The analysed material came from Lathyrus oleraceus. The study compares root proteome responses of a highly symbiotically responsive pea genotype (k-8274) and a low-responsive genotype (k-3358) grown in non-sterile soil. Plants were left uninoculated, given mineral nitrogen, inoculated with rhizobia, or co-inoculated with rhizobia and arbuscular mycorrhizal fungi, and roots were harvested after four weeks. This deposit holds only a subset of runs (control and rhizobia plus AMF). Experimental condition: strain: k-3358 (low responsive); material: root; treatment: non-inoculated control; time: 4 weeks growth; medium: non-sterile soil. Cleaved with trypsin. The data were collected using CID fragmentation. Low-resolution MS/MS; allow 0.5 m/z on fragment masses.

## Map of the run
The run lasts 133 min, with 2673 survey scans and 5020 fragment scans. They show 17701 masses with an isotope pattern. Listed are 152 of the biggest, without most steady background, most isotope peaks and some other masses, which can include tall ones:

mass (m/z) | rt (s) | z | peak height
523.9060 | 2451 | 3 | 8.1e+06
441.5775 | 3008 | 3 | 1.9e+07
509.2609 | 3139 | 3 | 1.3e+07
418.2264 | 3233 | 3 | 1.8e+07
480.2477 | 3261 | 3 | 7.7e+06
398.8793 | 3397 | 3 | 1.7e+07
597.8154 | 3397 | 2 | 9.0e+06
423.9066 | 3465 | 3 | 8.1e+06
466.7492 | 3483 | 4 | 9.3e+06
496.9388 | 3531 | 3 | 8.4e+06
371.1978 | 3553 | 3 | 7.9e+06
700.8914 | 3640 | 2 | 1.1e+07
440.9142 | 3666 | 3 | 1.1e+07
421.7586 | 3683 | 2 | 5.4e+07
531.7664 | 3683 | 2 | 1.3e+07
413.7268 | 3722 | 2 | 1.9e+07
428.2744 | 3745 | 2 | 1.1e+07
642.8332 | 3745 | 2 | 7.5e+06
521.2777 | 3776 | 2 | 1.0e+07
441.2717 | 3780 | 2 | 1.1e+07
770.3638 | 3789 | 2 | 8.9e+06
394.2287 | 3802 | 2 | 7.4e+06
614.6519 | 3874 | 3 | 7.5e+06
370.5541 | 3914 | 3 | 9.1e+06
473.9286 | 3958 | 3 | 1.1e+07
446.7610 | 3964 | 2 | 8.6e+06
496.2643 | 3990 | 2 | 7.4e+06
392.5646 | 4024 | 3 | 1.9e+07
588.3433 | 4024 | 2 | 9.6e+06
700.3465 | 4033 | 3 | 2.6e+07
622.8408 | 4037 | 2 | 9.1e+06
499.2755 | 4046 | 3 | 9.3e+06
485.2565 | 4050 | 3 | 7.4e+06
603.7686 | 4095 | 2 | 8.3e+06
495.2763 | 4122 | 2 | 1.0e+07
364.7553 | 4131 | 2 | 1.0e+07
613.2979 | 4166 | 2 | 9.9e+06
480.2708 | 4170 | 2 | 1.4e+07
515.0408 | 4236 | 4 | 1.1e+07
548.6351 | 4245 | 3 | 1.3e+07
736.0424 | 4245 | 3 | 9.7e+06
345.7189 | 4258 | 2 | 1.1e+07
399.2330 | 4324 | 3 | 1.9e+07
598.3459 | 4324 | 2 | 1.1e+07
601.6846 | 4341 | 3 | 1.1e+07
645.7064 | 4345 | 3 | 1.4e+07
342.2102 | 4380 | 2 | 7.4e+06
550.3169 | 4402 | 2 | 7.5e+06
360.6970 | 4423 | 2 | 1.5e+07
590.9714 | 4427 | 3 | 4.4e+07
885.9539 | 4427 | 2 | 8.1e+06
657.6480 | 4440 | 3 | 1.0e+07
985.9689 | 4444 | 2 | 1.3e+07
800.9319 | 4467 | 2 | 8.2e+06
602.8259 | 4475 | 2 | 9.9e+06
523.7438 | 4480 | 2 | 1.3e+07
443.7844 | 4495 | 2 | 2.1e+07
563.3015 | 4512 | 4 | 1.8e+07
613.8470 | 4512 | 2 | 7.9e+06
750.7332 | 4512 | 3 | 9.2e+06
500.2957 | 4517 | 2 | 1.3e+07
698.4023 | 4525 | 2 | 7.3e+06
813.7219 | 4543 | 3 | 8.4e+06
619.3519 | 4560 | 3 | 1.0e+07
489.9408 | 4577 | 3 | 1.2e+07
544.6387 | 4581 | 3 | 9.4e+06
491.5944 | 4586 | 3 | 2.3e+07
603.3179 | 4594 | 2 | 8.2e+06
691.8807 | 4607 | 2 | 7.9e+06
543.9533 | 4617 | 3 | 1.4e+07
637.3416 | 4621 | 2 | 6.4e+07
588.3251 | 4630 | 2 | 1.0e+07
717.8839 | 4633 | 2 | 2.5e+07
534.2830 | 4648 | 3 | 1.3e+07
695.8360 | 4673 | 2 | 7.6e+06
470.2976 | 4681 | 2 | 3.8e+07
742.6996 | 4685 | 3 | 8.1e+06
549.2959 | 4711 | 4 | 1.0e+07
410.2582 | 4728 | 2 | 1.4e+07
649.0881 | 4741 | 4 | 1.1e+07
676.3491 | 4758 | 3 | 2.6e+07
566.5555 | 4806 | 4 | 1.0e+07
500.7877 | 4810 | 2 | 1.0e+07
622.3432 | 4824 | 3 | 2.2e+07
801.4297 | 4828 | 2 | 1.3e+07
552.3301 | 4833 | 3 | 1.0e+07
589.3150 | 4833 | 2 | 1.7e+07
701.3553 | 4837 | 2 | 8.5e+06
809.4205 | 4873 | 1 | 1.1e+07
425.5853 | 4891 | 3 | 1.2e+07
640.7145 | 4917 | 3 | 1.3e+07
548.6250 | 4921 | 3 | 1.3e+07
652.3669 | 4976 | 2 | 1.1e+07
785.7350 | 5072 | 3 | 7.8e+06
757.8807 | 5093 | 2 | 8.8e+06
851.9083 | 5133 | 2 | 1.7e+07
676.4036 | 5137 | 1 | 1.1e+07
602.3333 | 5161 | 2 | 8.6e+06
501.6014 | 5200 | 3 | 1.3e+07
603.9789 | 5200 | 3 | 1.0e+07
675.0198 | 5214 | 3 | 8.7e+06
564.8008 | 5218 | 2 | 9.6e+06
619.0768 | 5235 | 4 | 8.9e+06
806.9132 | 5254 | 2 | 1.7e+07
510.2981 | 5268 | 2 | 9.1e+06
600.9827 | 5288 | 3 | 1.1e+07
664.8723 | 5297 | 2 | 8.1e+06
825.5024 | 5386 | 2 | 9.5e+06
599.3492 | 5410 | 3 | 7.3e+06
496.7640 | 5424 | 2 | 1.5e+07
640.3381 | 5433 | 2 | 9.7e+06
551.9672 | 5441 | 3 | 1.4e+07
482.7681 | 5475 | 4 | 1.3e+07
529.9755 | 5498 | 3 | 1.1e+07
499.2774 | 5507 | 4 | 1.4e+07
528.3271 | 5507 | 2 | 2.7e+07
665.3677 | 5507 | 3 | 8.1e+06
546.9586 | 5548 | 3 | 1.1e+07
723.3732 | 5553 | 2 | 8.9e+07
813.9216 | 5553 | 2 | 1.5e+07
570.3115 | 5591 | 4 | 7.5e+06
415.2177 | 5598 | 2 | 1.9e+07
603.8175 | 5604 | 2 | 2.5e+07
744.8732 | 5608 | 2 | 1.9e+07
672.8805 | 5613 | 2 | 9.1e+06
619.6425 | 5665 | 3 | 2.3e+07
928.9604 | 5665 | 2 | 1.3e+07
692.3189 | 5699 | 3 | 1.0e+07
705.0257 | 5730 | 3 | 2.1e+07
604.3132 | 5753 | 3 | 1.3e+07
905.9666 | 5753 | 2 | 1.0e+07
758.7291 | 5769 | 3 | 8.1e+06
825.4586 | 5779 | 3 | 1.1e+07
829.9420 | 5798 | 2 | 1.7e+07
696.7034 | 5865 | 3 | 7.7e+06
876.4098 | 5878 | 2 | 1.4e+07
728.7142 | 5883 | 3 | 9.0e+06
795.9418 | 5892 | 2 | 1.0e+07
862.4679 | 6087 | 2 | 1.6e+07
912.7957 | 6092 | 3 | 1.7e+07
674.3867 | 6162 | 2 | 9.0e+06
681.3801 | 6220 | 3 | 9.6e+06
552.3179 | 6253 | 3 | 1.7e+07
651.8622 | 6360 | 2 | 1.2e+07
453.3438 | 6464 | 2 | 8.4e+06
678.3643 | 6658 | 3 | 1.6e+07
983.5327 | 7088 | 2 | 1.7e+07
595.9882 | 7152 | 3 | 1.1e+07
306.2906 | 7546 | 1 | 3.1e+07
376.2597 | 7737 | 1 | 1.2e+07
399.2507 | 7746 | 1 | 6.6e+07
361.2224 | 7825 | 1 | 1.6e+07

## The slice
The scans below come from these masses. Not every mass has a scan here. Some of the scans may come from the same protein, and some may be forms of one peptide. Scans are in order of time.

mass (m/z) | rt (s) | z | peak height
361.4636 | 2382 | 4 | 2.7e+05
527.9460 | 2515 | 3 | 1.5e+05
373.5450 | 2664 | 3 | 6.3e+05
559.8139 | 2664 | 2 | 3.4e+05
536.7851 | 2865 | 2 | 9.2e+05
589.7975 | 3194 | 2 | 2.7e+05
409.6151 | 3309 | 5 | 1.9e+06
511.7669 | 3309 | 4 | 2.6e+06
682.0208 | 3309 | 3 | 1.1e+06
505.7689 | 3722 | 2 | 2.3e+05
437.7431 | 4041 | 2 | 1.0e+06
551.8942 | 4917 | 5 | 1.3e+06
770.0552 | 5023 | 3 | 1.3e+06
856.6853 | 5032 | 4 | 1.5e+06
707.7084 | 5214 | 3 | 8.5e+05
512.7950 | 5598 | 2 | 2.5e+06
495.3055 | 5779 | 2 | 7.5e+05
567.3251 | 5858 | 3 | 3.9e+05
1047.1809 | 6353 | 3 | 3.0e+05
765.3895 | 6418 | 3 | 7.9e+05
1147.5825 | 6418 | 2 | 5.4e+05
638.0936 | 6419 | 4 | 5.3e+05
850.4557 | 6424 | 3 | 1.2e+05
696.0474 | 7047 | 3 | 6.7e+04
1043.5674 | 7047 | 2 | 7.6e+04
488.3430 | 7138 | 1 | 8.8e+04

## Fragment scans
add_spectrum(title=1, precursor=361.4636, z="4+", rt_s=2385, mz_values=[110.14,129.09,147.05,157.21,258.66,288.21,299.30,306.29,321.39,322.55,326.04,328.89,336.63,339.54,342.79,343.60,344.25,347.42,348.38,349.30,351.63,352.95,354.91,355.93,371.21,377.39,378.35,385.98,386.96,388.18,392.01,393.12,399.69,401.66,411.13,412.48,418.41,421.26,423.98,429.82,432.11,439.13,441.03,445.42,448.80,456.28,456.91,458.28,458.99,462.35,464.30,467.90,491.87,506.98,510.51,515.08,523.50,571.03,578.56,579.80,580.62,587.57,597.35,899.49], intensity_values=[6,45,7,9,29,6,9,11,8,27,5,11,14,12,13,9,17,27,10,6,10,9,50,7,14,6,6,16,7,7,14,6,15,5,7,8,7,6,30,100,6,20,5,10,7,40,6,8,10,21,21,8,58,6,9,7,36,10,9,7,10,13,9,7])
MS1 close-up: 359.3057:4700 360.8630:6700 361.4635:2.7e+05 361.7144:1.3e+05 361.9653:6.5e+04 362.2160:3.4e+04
Candidate: unassigned

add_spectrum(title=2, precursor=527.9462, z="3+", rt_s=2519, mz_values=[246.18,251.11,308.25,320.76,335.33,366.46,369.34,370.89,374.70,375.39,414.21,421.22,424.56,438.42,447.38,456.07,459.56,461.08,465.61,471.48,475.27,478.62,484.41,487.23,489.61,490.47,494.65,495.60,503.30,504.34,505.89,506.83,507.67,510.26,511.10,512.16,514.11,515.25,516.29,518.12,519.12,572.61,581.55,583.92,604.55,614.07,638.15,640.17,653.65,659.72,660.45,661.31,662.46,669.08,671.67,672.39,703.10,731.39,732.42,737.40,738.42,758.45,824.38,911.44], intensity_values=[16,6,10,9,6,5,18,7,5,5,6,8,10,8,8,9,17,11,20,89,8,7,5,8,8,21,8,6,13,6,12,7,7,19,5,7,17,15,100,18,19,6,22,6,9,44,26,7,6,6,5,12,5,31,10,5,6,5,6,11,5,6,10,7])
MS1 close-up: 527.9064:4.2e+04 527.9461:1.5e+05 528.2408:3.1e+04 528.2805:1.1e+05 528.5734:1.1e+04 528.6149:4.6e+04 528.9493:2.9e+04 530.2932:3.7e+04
Candidate: LGHLLHSSPHQEAR
Confidence: 0.99
Marked peaks: 246.18 = y2; 308.25 = b3; 320.76 = y5^2+; 369.34 = y6^2+; 421.22 = b4; 471.48 = y12^3+; 490.47 = y13^3+; 503.30 = y4; 504.34 = y4 iso1; 581.55 = y10^2+; 604.55 = b11^2+; 638.15 = y11^2+; 669.08 = b12^2+; 737.40 = y6; 738.42 = y6 iso1; 758.45 = b7; 824.38 = y7; 911.44 = y8

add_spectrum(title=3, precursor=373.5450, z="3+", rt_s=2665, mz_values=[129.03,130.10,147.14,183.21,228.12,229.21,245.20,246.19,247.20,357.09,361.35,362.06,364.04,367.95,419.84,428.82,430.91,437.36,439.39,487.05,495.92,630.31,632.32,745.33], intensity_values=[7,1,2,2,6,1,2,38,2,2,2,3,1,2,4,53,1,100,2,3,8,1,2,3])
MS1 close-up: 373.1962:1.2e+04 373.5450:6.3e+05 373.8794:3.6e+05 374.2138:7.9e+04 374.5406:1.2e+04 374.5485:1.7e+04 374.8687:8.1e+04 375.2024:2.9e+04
Candidate: KIWSDKDVK
Confidence: 0.99
Marked peaks: 129.03 = y1-H2O; 228.12 = y2-H2O; 246.19 = y2; 437.36 = b7^2+; 439.39 = y7^2+; 495.92 = y8^2+; 630.31 = b5

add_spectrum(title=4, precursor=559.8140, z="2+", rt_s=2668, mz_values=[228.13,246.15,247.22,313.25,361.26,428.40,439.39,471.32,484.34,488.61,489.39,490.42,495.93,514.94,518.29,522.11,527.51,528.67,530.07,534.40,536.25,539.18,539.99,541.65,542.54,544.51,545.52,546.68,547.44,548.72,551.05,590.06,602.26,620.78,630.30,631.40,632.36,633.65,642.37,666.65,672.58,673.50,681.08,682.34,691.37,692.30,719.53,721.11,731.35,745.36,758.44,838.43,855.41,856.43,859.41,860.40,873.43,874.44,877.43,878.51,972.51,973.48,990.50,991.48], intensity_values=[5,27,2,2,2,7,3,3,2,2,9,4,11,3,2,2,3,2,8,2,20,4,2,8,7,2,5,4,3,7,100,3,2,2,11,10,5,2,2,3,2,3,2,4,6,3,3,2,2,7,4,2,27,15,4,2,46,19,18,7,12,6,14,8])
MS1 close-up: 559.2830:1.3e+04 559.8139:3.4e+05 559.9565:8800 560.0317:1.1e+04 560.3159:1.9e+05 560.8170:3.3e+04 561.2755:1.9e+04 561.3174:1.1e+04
The same neutral mass as scan 3, in a different charge state and at about the same time. The peaks in common include scan 3's b5, y2 and y8^2+.
Candidate: KIWSDKDVK
Confidence: 0.99
Marked peaks: 228.13 = y2-H2O; 246.15 = y2; 361.26 = y3; 471.32 = y4-H2O; 489.39 = y4; 490.42 = y4 iso1; 495.93 = y8^2+; 551.05 = prec-H2O^2+; 630.30 = b5; 691.37 = y6; 692.30 = y6 iso1; 758.44 = b6; 855.41 = b7-H2O; 859.41 = y7-H2O; 873.43 = b7; 874.44 = b7 iso1; 877.43 = y7; 878.51 = y7 iso1; 972.51 = b8; 990.50 = y8; 991.48 = y8 iso1

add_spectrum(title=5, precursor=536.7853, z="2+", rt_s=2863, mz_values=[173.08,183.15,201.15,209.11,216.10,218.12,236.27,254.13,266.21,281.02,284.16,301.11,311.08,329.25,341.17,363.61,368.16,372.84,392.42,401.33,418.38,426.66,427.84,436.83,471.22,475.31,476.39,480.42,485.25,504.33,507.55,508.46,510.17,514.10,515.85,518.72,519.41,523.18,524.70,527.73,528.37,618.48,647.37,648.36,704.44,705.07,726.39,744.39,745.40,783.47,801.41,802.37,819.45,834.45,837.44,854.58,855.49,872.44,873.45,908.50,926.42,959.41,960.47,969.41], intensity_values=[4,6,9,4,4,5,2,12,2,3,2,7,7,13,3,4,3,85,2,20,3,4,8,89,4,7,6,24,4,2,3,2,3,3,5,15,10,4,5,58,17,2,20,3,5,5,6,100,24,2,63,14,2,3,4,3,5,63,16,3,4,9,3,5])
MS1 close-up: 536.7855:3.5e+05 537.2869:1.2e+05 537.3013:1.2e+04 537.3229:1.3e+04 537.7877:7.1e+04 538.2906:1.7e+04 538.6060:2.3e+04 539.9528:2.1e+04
Candidate: LSQPEKGDAK
Confidence: 0.99
Marked peaks: 173.08 = a2; 183.15 = b2-H2O; 201.15 = b2; 218.12 = y2; 301.11 = a3; 329.25 = b3; 372.84 = y7^2+; 427.84 = y8-H2O^2+; 436.83 = y8^2+; 480.42 = y9^2+; 527.73 = prec-H2O^2+; 647.37 = y6; 648.36 = y6 iso1; 726.39 = y7-H2O; 744.39 = y7; 745.40 = y7 iso1; 837.44 = b8-H2O; 872.44 = y8; 873.45 = y8 iso1; 908.50 = b9-H2O; 926.42 = b9; 959.41 = y9; 960.47 = y9 iso1

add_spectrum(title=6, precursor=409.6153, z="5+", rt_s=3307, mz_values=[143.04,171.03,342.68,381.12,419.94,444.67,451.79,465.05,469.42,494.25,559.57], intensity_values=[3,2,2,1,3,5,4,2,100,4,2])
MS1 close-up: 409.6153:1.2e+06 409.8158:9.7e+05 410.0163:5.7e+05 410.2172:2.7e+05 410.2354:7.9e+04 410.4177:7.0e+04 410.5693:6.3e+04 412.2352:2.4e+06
Candidate: AVVVHADPDDLGKGGHELSK
Confidence: 0.90
Marked peaks: 143.04 = a2; 171.03 = b2; 342.68 = y10^3+; 451.79 = y13^3+

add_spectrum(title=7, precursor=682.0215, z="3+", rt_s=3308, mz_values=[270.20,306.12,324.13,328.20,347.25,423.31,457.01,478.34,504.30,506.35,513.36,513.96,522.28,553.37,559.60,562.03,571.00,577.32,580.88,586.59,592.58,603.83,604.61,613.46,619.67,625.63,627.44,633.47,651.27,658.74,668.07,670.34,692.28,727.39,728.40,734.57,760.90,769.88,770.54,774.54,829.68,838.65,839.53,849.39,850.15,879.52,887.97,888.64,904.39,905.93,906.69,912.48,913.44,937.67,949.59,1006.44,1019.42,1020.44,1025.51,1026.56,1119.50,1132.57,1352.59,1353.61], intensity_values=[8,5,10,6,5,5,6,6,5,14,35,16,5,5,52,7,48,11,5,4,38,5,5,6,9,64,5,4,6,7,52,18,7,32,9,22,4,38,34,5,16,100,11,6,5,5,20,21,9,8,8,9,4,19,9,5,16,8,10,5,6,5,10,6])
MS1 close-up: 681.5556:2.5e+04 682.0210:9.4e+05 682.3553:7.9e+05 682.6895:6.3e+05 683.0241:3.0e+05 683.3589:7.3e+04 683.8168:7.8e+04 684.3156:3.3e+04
Candidate: AVVVHADPDDLGKGGHELSK
Confidence: 0.99
Marked peaks: 270.20 = b3; 347.25 = y3; 478.34 = a5; 504.30 = y10-H2O^2+; 506.35 = b5; 513.36 = y10^2+; 559.60 = y16^3+; 571.00 = y11^2+; 577.32 = b6; 592.58 = y17^3+; 613.46 = y5; 625.63 = y18^3+; 668.07 = y13-H2O^2+; 670.34 = y6; 692.28 = b7; 727.39 = y7; 728.40 = y7 iso1; 734.57 = y14^2+; 760.90 = y15-H2O^2+; 769.88 = y15^2+; 838.65 = y16^2+; 849.39 = b17^2+; 887.97 = y17^2+; 904.39 = b9; 905.93 = b18^2+; 912.48 = y9; 913.44 = y9 iso1; 937.67 = y18^2+; 949.59 = b19^2+; 1019.42 = b10; 1020.44 = b10 iso1; 1025.51 = y10; 1026.56 = y10 iso1; 1132.57 = b11; 1352.59 = y13; 1353.61 = y13 iso1

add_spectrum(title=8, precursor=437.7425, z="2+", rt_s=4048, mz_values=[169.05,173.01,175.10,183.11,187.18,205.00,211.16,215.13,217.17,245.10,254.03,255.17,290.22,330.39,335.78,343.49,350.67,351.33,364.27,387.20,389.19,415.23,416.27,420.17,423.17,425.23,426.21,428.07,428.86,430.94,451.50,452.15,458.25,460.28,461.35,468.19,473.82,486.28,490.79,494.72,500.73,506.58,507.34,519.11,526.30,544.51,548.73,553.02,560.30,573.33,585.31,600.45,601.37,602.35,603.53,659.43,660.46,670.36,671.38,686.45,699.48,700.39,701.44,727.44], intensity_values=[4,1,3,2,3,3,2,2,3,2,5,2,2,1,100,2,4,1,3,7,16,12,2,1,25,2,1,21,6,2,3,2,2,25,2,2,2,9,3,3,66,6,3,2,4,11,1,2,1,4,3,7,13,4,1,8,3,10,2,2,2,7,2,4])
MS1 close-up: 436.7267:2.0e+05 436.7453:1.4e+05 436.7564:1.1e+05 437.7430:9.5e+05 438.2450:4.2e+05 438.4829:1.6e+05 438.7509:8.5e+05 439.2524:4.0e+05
Candidate: FGPIAVDR
Confidence: 0.99
Marked peaks: 175.10 = y1; 187.18 = b2-H2O; 205.00 = b2; 290.22 = y2; 335.78 = y6^2+; 387.20 = a4; 389.19 = y3; 415.23 = b4; 416.27 = b4 iso1; 458.25 = a5; 460.28 = y4; 461.35 = y4 iso1; 486.28 = b5; 573.33 = y5; 585.31 = b6; 670.36 = y6; 671.38 = y6 iso1; 700.39 = b7; 701.44 = b7 iso1; 727.44 = y7

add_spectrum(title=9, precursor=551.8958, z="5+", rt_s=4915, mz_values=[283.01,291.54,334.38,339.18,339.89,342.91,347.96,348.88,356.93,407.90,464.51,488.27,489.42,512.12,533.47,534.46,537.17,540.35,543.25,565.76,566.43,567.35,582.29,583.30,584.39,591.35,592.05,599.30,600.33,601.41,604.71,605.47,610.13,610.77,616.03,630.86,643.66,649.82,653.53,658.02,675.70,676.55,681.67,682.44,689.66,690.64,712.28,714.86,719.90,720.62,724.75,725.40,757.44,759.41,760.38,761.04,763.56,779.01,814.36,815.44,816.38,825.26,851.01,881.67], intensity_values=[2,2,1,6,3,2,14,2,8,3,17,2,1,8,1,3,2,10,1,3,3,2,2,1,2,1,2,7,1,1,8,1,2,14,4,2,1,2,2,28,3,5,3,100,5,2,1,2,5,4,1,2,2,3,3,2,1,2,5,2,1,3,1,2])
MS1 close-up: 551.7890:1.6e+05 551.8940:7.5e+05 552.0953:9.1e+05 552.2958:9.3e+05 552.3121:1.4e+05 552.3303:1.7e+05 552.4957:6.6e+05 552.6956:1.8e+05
Candidate: no reliable match

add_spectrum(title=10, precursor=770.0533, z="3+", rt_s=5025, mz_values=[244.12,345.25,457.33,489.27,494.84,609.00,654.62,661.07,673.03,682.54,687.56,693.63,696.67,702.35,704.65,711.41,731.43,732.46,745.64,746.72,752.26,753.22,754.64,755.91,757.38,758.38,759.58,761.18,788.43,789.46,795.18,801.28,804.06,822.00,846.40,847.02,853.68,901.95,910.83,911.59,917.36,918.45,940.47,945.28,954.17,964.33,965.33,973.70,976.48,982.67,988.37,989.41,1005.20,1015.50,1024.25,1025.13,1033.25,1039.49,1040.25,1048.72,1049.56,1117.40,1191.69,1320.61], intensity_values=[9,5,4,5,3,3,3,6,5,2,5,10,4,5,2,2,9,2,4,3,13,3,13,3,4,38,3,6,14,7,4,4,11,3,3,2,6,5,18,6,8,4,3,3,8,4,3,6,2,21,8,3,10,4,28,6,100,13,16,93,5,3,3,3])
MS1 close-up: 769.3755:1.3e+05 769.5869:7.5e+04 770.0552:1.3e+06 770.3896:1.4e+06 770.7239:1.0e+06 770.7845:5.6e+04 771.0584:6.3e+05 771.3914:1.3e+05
Candidate: VLSGMDVVYKVEAEGNQSGTPK
Confidence: 0.99
Marked peaks: 244.12 = y2; 345.25 = y3; 489.27 = y5; 494.84 = y10^2+; 609.00 = y12^2+; 661.07 = b12^2+; 673.03 = y13^2+; 693.63 = y20-H2O^3+ or y20-NH3^3+; 702.35 = b7; 731.43 = y7; 732.46 = y7 iso1; 752.26 = b14-H2O^2+ or b14-NH3^2+; 754.64 = y14^2+; 788.43 = y8; 801.28 = b8; 804.06 = y15^2+; 846.40 = b16^2+; 853.68 = y16^2+; 910.83 = y17^2+ or b17^2+; 917.36 = y9; 918.45 = y9 iso1; 954.17 = b18^2+; 964.33 = b9; 965.33 = b9 iso1; 976.48 = y18^2+; 982.67 = b19^2+; 988.37 = y10; 989.41 = y10 iso1; 1005.20 = y19^2+; 1024.25 = b20-H2O^2+; 1033.25 = b20^2+; 1039.49 = y20-H2O^2+; 1048.72 = y20^2+; 1117.40 = y11; 1191.69 = b11; 1320.61 = b12

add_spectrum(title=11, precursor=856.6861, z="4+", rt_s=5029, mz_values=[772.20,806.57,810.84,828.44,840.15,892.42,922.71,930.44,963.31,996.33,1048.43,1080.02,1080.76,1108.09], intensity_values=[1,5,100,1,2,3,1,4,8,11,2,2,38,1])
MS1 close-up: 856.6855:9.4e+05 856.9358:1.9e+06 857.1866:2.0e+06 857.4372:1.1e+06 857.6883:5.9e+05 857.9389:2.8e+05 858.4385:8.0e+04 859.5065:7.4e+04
Candidate: NAPGVVVIDDRESNNFPTPLEVSNKDDVAVGR
Confidence: 0.60
Not ruled out: something unlisted [0.40]
Marked peaks: 840.15 = y16-H2O^2+; 996.33 = y27^3+

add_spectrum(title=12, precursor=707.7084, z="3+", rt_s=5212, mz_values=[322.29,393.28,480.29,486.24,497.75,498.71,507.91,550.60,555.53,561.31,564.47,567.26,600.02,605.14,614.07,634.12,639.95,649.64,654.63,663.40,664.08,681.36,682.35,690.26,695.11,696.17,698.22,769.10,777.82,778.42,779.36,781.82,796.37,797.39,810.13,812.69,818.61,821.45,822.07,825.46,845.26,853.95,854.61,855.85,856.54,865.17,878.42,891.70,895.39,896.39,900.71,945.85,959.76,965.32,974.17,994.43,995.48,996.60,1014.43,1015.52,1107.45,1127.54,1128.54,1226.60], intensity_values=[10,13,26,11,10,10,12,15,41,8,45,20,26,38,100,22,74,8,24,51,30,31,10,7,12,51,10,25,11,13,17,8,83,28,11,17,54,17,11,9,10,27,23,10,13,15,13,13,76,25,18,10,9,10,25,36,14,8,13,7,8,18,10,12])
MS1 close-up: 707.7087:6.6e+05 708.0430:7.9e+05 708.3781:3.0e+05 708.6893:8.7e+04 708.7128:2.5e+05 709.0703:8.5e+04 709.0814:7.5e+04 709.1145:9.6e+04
Candidate: FGPIAVDRGTIVVDNSSAFR
Confidence: 0.99
Marked peaks: 322.29 = y2; 393.28 = y3; 480.29 = y4; 486.24 = b5; 497.75 = y9^2+; 507.91 = b10^2+; 555.53 = b11-H2O^2+; 564.47 = b11^2+; 567.26 = y5; 605.14 = y11^2+; 614.07 = b12^2+; 639.95 = y18^3+; 663.40 = b13^2+; 681.36 = y6; 769.10 = y14^2+ or b15-H2O^2+; 777.82 = b15^2+; 779.36 = y7-NH3; 796.37 = y7; 797.39 = y7 iso1; 818.61 = y15^2+; 821.45 = b16^2+; 853.95 = y16^2+; 865.17 = b17^2+; 878.42 = y8-NH3; 895.39 = y8; 896.39 = y8 iso1; 900.71 = b18^2+; 974.17 = b19^2+; 994.43 = y9; 995.48 = y9 iso1; 1014.43 = b10; 1015.52 = b10 iso1; 1107.45 = y10; 1127.54 = b11; 1128.54 = b11 iso1; 1226.60 = b12

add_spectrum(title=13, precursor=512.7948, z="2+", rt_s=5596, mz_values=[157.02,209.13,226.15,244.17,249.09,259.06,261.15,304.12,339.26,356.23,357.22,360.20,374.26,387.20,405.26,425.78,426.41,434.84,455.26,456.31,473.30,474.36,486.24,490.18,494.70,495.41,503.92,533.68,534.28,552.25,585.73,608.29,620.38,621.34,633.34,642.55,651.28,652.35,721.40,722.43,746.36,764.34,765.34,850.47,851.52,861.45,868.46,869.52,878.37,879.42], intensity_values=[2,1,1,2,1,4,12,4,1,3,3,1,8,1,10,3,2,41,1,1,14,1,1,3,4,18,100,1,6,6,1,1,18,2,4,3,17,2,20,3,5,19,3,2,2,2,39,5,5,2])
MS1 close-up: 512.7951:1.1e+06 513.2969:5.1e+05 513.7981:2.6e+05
Candidate: GVFTFVLNK
Confidence: 0.99
Marked peaks: 157.02 = b2; 244.17 = y2-NH3; 261.15 = y2; 304.12 = b3; 356.23 = y3-H2O; 357.22 = y3-NH3; 374.26 = y3; 387.20 = b4-H2O; 405.26 = b4; 434.84 = y7^2+; 473.30 = y4; 474.36 = y4 iso1; 503.92 = prec-H2O^2+; 534.28 = b5-H2O; 552.25 = b5; 620.38 = y5; 621.34 = y5 iso1; 633.34 = b6-H2O; 651.28 = b6; 652.35 = b6 iso1; 721.40 = y6; 722.43 = y6 iso1; 746.36 = b7-H2O; 764.34 = b7; 765.34 = b7 iso1; 868.46 = y7; 869.52 = y7 iso1; 878.37 = b8; 879.42 = b8 iso1

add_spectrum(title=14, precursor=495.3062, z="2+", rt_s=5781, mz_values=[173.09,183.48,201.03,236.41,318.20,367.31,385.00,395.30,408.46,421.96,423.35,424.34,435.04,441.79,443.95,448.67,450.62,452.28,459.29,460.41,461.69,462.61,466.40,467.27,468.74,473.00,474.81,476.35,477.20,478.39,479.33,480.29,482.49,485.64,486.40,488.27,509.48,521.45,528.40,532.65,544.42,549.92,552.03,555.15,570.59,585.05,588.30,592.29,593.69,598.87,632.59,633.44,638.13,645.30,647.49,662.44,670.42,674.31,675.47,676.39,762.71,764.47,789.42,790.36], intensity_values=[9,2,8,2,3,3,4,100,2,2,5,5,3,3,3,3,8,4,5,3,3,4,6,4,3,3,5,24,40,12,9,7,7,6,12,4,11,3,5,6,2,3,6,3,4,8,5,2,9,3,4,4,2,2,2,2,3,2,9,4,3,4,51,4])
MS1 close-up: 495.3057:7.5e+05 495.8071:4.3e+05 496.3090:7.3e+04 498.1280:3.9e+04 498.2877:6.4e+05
Candidate: no reliable match

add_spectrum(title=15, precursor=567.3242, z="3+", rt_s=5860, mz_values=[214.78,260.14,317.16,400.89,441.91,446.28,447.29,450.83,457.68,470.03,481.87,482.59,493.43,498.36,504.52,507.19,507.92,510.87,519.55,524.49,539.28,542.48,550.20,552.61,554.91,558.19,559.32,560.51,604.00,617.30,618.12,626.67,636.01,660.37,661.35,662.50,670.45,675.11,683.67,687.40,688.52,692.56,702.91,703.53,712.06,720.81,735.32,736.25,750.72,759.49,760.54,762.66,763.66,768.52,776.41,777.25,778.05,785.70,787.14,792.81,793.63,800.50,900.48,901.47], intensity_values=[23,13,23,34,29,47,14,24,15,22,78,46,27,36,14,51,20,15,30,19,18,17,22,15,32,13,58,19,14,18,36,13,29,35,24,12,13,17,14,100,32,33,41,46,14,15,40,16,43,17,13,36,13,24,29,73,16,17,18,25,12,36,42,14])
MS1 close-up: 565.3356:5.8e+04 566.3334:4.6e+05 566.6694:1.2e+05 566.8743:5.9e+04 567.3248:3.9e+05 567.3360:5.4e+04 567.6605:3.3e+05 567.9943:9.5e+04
Candidate: TVDRDLSLIQELGLK
Confidence: 0.99
Marked peaks: 260.14 = y2; 317.16 = y3; 400.89 = y7^2+; 441.91 = b8-H2O^2+; 450.83 = b8^2+; 457.68 = y8^2+; 507.19 = b9^2+; 559.32 = y5; 560.51 = y5 iso1; 636.01 = b11^2+; 687.40 = y6; 688.52 = y6 iso1; 692.56 = b12^2+; 712.06 = b13-H2O^2+; 720.81 = b13^2+; 750.72 = y13^2+; 777.25 = b14^2+; 800.50 = y7; 900.48 = b8; 901.47 = b8 iso1

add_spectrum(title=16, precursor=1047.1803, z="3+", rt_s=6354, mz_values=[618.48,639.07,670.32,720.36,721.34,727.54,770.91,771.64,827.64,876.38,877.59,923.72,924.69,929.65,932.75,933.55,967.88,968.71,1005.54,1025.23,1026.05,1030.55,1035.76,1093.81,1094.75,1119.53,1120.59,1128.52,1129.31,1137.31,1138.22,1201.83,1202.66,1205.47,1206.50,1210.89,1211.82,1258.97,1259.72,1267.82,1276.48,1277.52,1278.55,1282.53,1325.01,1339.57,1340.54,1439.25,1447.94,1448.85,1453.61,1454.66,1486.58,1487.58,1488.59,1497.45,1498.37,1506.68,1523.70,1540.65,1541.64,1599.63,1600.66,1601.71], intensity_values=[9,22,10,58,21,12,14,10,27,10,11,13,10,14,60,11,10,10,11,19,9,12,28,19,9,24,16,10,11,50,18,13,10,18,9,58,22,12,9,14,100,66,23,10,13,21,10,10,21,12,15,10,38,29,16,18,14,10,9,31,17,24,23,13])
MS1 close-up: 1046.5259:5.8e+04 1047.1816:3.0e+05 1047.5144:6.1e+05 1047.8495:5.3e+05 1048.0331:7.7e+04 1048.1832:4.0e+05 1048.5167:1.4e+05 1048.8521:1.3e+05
Candidate: (pyro)-QYAFNLFSHNAPILSNGYNEEEMKLVK
Confidence: 0.99
Marked peaks: 618.48 = y5; 670.32 = y11^2+; 720.36 = b6; 721.34 = b6 iso1; 770.91 = y13^2+; 827.64 = y14^2+; 876.38 = y7; 929.65 = b17^2+; 932.75 = y16^2+; 967.88 = y17^2+; 1005.54 = y8; 1025.23 = y18^2+; 1093.81 = y19^2+; 1119.53 = y9; 1120.59 = y9 iso1; 1137.31 = y20^2+; 1205.47 = b10; 1206.50 = b10 iso1; 1210.89 = y21^2+; 1276.48 = b11; 1277.52 = b11 iso1; 1282.53 = y10; 1339.57 = y11; 1340.54 = y11 iso1; 1447.94 = b25^2+; 1453.61 = y12; 1454.66 = y12 iso1; 1486.58 = b13; 1487.58 = b13 iso1; 1497.45 = b26^2+; 1540.65 = y13; 1541.64 = y13 iso1; 1599.63 = b14; 1600.66 = b14 iso1

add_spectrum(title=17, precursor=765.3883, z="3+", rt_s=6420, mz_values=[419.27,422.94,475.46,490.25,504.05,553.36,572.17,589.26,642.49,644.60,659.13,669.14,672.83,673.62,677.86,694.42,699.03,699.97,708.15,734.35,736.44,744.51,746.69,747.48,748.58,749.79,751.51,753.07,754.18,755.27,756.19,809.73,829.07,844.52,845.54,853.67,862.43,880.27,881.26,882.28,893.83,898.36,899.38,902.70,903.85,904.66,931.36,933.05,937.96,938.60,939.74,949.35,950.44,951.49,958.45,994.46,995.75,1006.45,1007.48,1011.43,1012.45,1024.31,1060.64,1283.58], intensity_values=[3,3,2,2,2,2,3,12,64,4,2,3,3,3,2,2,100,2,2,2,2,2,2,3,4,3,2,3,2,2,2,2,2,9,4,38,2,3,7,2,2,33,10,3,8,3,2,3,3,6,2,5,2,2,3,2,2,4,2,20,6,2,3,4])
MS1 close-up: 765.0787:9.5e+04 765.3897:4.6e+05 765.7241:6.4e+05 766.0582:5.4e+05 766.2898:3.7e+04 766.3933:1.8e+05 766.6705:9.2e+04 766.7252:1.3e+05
Candidate: MDENVPLVIPEVNPEAMAGIR
Confidence: 0.90
Marked peaks: 490.25 = b4; 572.17 = b5-NH3; 589.26 = b5; 642.49 = y12^2+; 699.03 = y13^2+; 747.48 = y7; 748.58 = y14^2+; 844.52 = y8 or y16-H2O^2+; 853.67 = y16^2+; 898.36 = b8; 899.38 = b8 iso1; 958.45 = y9; 994.46 = b9-NH3; 1011.43 = b9; 1012.45 = b9 iso1; 1060.64 = b20^2+; 1283.58 = y12

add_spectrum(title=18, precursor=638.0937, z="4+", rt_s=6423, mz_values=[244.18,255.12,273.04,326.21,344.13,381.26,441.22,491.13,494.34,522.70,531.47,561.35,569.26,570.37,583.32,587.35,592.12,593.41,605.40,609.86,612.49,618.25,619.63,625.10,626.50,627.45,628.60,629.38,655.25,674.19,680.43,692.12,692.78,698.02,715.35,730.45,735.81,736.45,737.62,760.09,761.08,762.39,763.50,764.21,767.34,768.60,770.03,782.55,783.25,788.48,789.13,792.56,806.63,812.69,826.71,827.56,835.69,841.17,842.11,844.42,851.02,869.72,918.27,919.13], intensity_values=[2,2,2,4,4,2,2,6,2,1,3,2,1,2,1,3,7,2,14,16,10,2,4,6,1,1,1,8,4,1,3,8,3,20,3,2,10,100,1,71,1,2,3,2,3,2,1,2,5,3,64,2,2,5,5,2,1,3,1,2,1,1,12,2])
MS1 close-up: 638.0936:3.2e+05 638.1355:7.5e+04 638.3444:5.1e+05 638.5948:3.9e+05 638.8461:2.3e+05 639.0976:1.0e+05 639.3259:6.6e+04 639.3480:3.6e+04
Candidate: GGASADQKPGPIPFFAAGISSVLHPK
Confidence: 0.99
Marked peaks: 326.21 = b5-H2O; 344.13 = b5; 494.34 = y4; 587.35 = b7; 612.49 = y18^3+; 680.43 = y6; 698.02 = y20^3+; 715.35 = b8; 735.81 = y14^2+ or b15^2+; 760.09 = y22^3+; 767.34 = y7; 789.13 = y23^3+; 792.56 = y15^2+; 841.17 = y16^2+; 918.27 = y18^2+

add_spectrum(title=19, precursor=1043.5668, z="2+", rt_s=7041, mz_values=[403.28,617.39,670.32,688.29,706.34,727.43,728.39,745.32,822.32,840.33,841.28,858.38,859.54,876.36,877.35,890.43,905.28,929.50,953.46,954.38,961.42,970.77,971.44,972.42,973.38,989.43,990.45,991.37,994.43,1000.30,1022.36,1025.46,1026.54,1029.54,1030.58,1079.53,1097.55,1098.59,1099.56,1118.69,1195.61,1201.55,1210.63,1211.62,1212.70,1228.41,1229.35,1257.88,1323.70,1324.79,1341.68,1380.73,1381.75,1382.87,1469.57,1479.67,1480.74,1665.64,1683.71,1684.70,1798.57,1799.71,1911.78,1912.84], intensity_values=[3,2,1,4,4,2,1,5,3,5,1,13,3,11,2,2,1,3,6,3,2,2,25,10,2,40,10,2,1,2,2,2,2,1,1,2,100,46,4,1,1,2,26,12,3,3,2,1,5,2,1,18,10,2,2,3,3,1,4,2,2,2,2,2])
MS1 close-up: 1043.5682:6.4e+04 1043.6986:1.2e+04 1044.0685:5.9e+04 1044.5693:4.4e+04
Candidate: TSEMSAVGLLPAALQTIDIR
Confidence: 0.99
Marked peaks: 403.28 = y3; 617.39 = y5; 688.29 = b7-H2O; 706.34 = b7; 840.33 = y7-H2O; 841.28 = y7-H2O iso1; 858.38 = y7; 859.54 = y7 iso1; 876.36 = b9; 877.35 = b9 iso1; 929.50 = y8; 971.44 = b10-H2O; 972.42 = b10-H2O iso1; 989.43 = b10; 990.45 = b10 iso1; 1079.53 = y10-H2O; 1097.55 = y10; 1098.59 = y10 iso1; 1210.63 = y11; 1211.62 = y11 iso1; 1228.41 = b13; 1229.35 = b13 iso1; 1341.68 = b14; 1380.73 = y13; 1381.75 = y13 iso1; 1479.67 = y14; 1480.74 = y14 iso1; 1683.71 = b17; 1684.70 = b17 iso1

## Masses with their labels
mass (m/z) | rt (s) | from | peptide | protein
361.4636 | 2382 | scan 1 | not assigned | -
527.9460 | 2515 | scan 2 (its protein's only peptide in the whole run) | LGHLLHSSPHQEAR | Uncharacterized protein (A0A9D4VKG7) (rests on one peptide)
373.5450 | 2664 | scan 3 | KIWSDKDVK | aspartate-semialdehyde dehydrogenase (A0A9D4VFF3)
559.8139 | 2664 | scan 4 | KIWSDKDVK | aspartate-semialdehyde dehydrogenase (A0A9D4VFF3)
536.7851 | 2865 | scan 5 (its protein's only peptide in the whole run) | LSQPEKGDAK | Gag-pro-like protein (A0A9D4Y9Q7) (rests on one peptide)
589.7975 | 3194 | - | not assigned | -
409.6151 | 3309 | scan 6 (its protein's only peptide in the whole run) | AVVVHADPDDLGKGGHELSK | SODCC (rests on one peptide)
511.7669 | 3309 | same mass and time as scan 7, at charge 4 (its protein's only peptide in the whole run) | AVVVHADPDDLGKGGHELSK | SODCC (rests on one peptide)
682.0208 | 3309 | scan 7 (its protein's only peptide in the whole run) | AVVVHADPDDLGKGGHELSK | SODCC (rests on one peptide)
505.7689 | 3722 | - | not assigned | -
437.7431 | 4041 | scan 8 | FGPIAVDR | aspartate-semialdehyde dehydrogenase (A0A9D4VFF3)
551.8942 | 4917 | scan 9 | not assigned | -
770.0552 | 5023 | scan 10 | VLSGMDVVYKVEAEGNQSGTPK | Peptidyl-prolyl cis-trans isomerase (A0A9D4WVJ0)
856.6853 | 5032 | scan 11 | NAPGVVVIDDRESNNFPTPLEVSNKDDVAVGR (uncertain) | aspartate-semialdehyde dehydrogenase (A0A9D4VFF3), if the peptide is right
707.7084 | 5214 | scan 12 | FGPIAVDRGTIVVDNSSAFR | aspartate-semialdehyde dehydrogenase (A0A9D4VFF3)
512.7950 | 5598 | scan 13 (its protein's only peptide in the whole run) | GVFTFVLNK | 60S acidic ribosomal protein P3 (A0A9D4ZW65) (rests on one peptide)
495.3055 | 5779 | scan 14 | not assigned | -
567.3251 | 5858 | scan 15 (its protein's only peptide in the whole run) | TVDRDLSLIQELGLK | persulfide dioxygenase (A0A9D5BDS5) (rests on one peptide)
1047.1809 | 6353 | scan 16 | (pyro)-QYAFNLFSHNAPILSNGYNEEEMKLVK | aspartate-semialdehyde dehydrogenase (A0A9D4VFF3)
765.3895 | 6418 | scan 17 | MDENVPLVIPEVNPEAMAGIR | aspartate-semialdehyde dehydrogenase (A0A9D4VFF3)
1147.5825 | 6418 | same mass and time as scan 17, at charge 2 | MDENVPLVIPEVNPEAMAGIR | aspartate-semialdehyde dehydrogenase (A0A9D4VFF3)
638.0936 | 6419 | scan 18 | GGASADQKPGPIPFFAAGISSVLHPK | coproporphyrinogen oxidase (A0A9D4Y9E5)
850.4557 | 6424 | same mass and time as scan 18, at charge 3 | GGASADQKPGPIPFFAAGISSVLHPK | coproporphyrinogen oxidase (A0A9D4Y9E5)
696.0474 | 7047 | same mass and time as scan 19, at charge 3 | TSEMSAVGLLPAALQTIDIR | Glucose-6-phosphate isomerase (A0A9D5BAR9)
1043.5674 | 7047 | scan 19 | TSEMSAVGLLPAALQTIDIR | Glucose-6-phosphate isomerase (A0A9D5BAR9)
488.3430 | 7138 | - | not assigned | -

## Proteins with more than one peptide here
- Scans 3, 4, 8, 12, 16 and 17: 5 peptides of aspartate-semialdehyde dehydrogenase (KIW84_070154, A0A9D4VFF3). These scans cover residues 118-158, 233-259 and 263-271 of its 377 residues. Scan 11 may belong here too.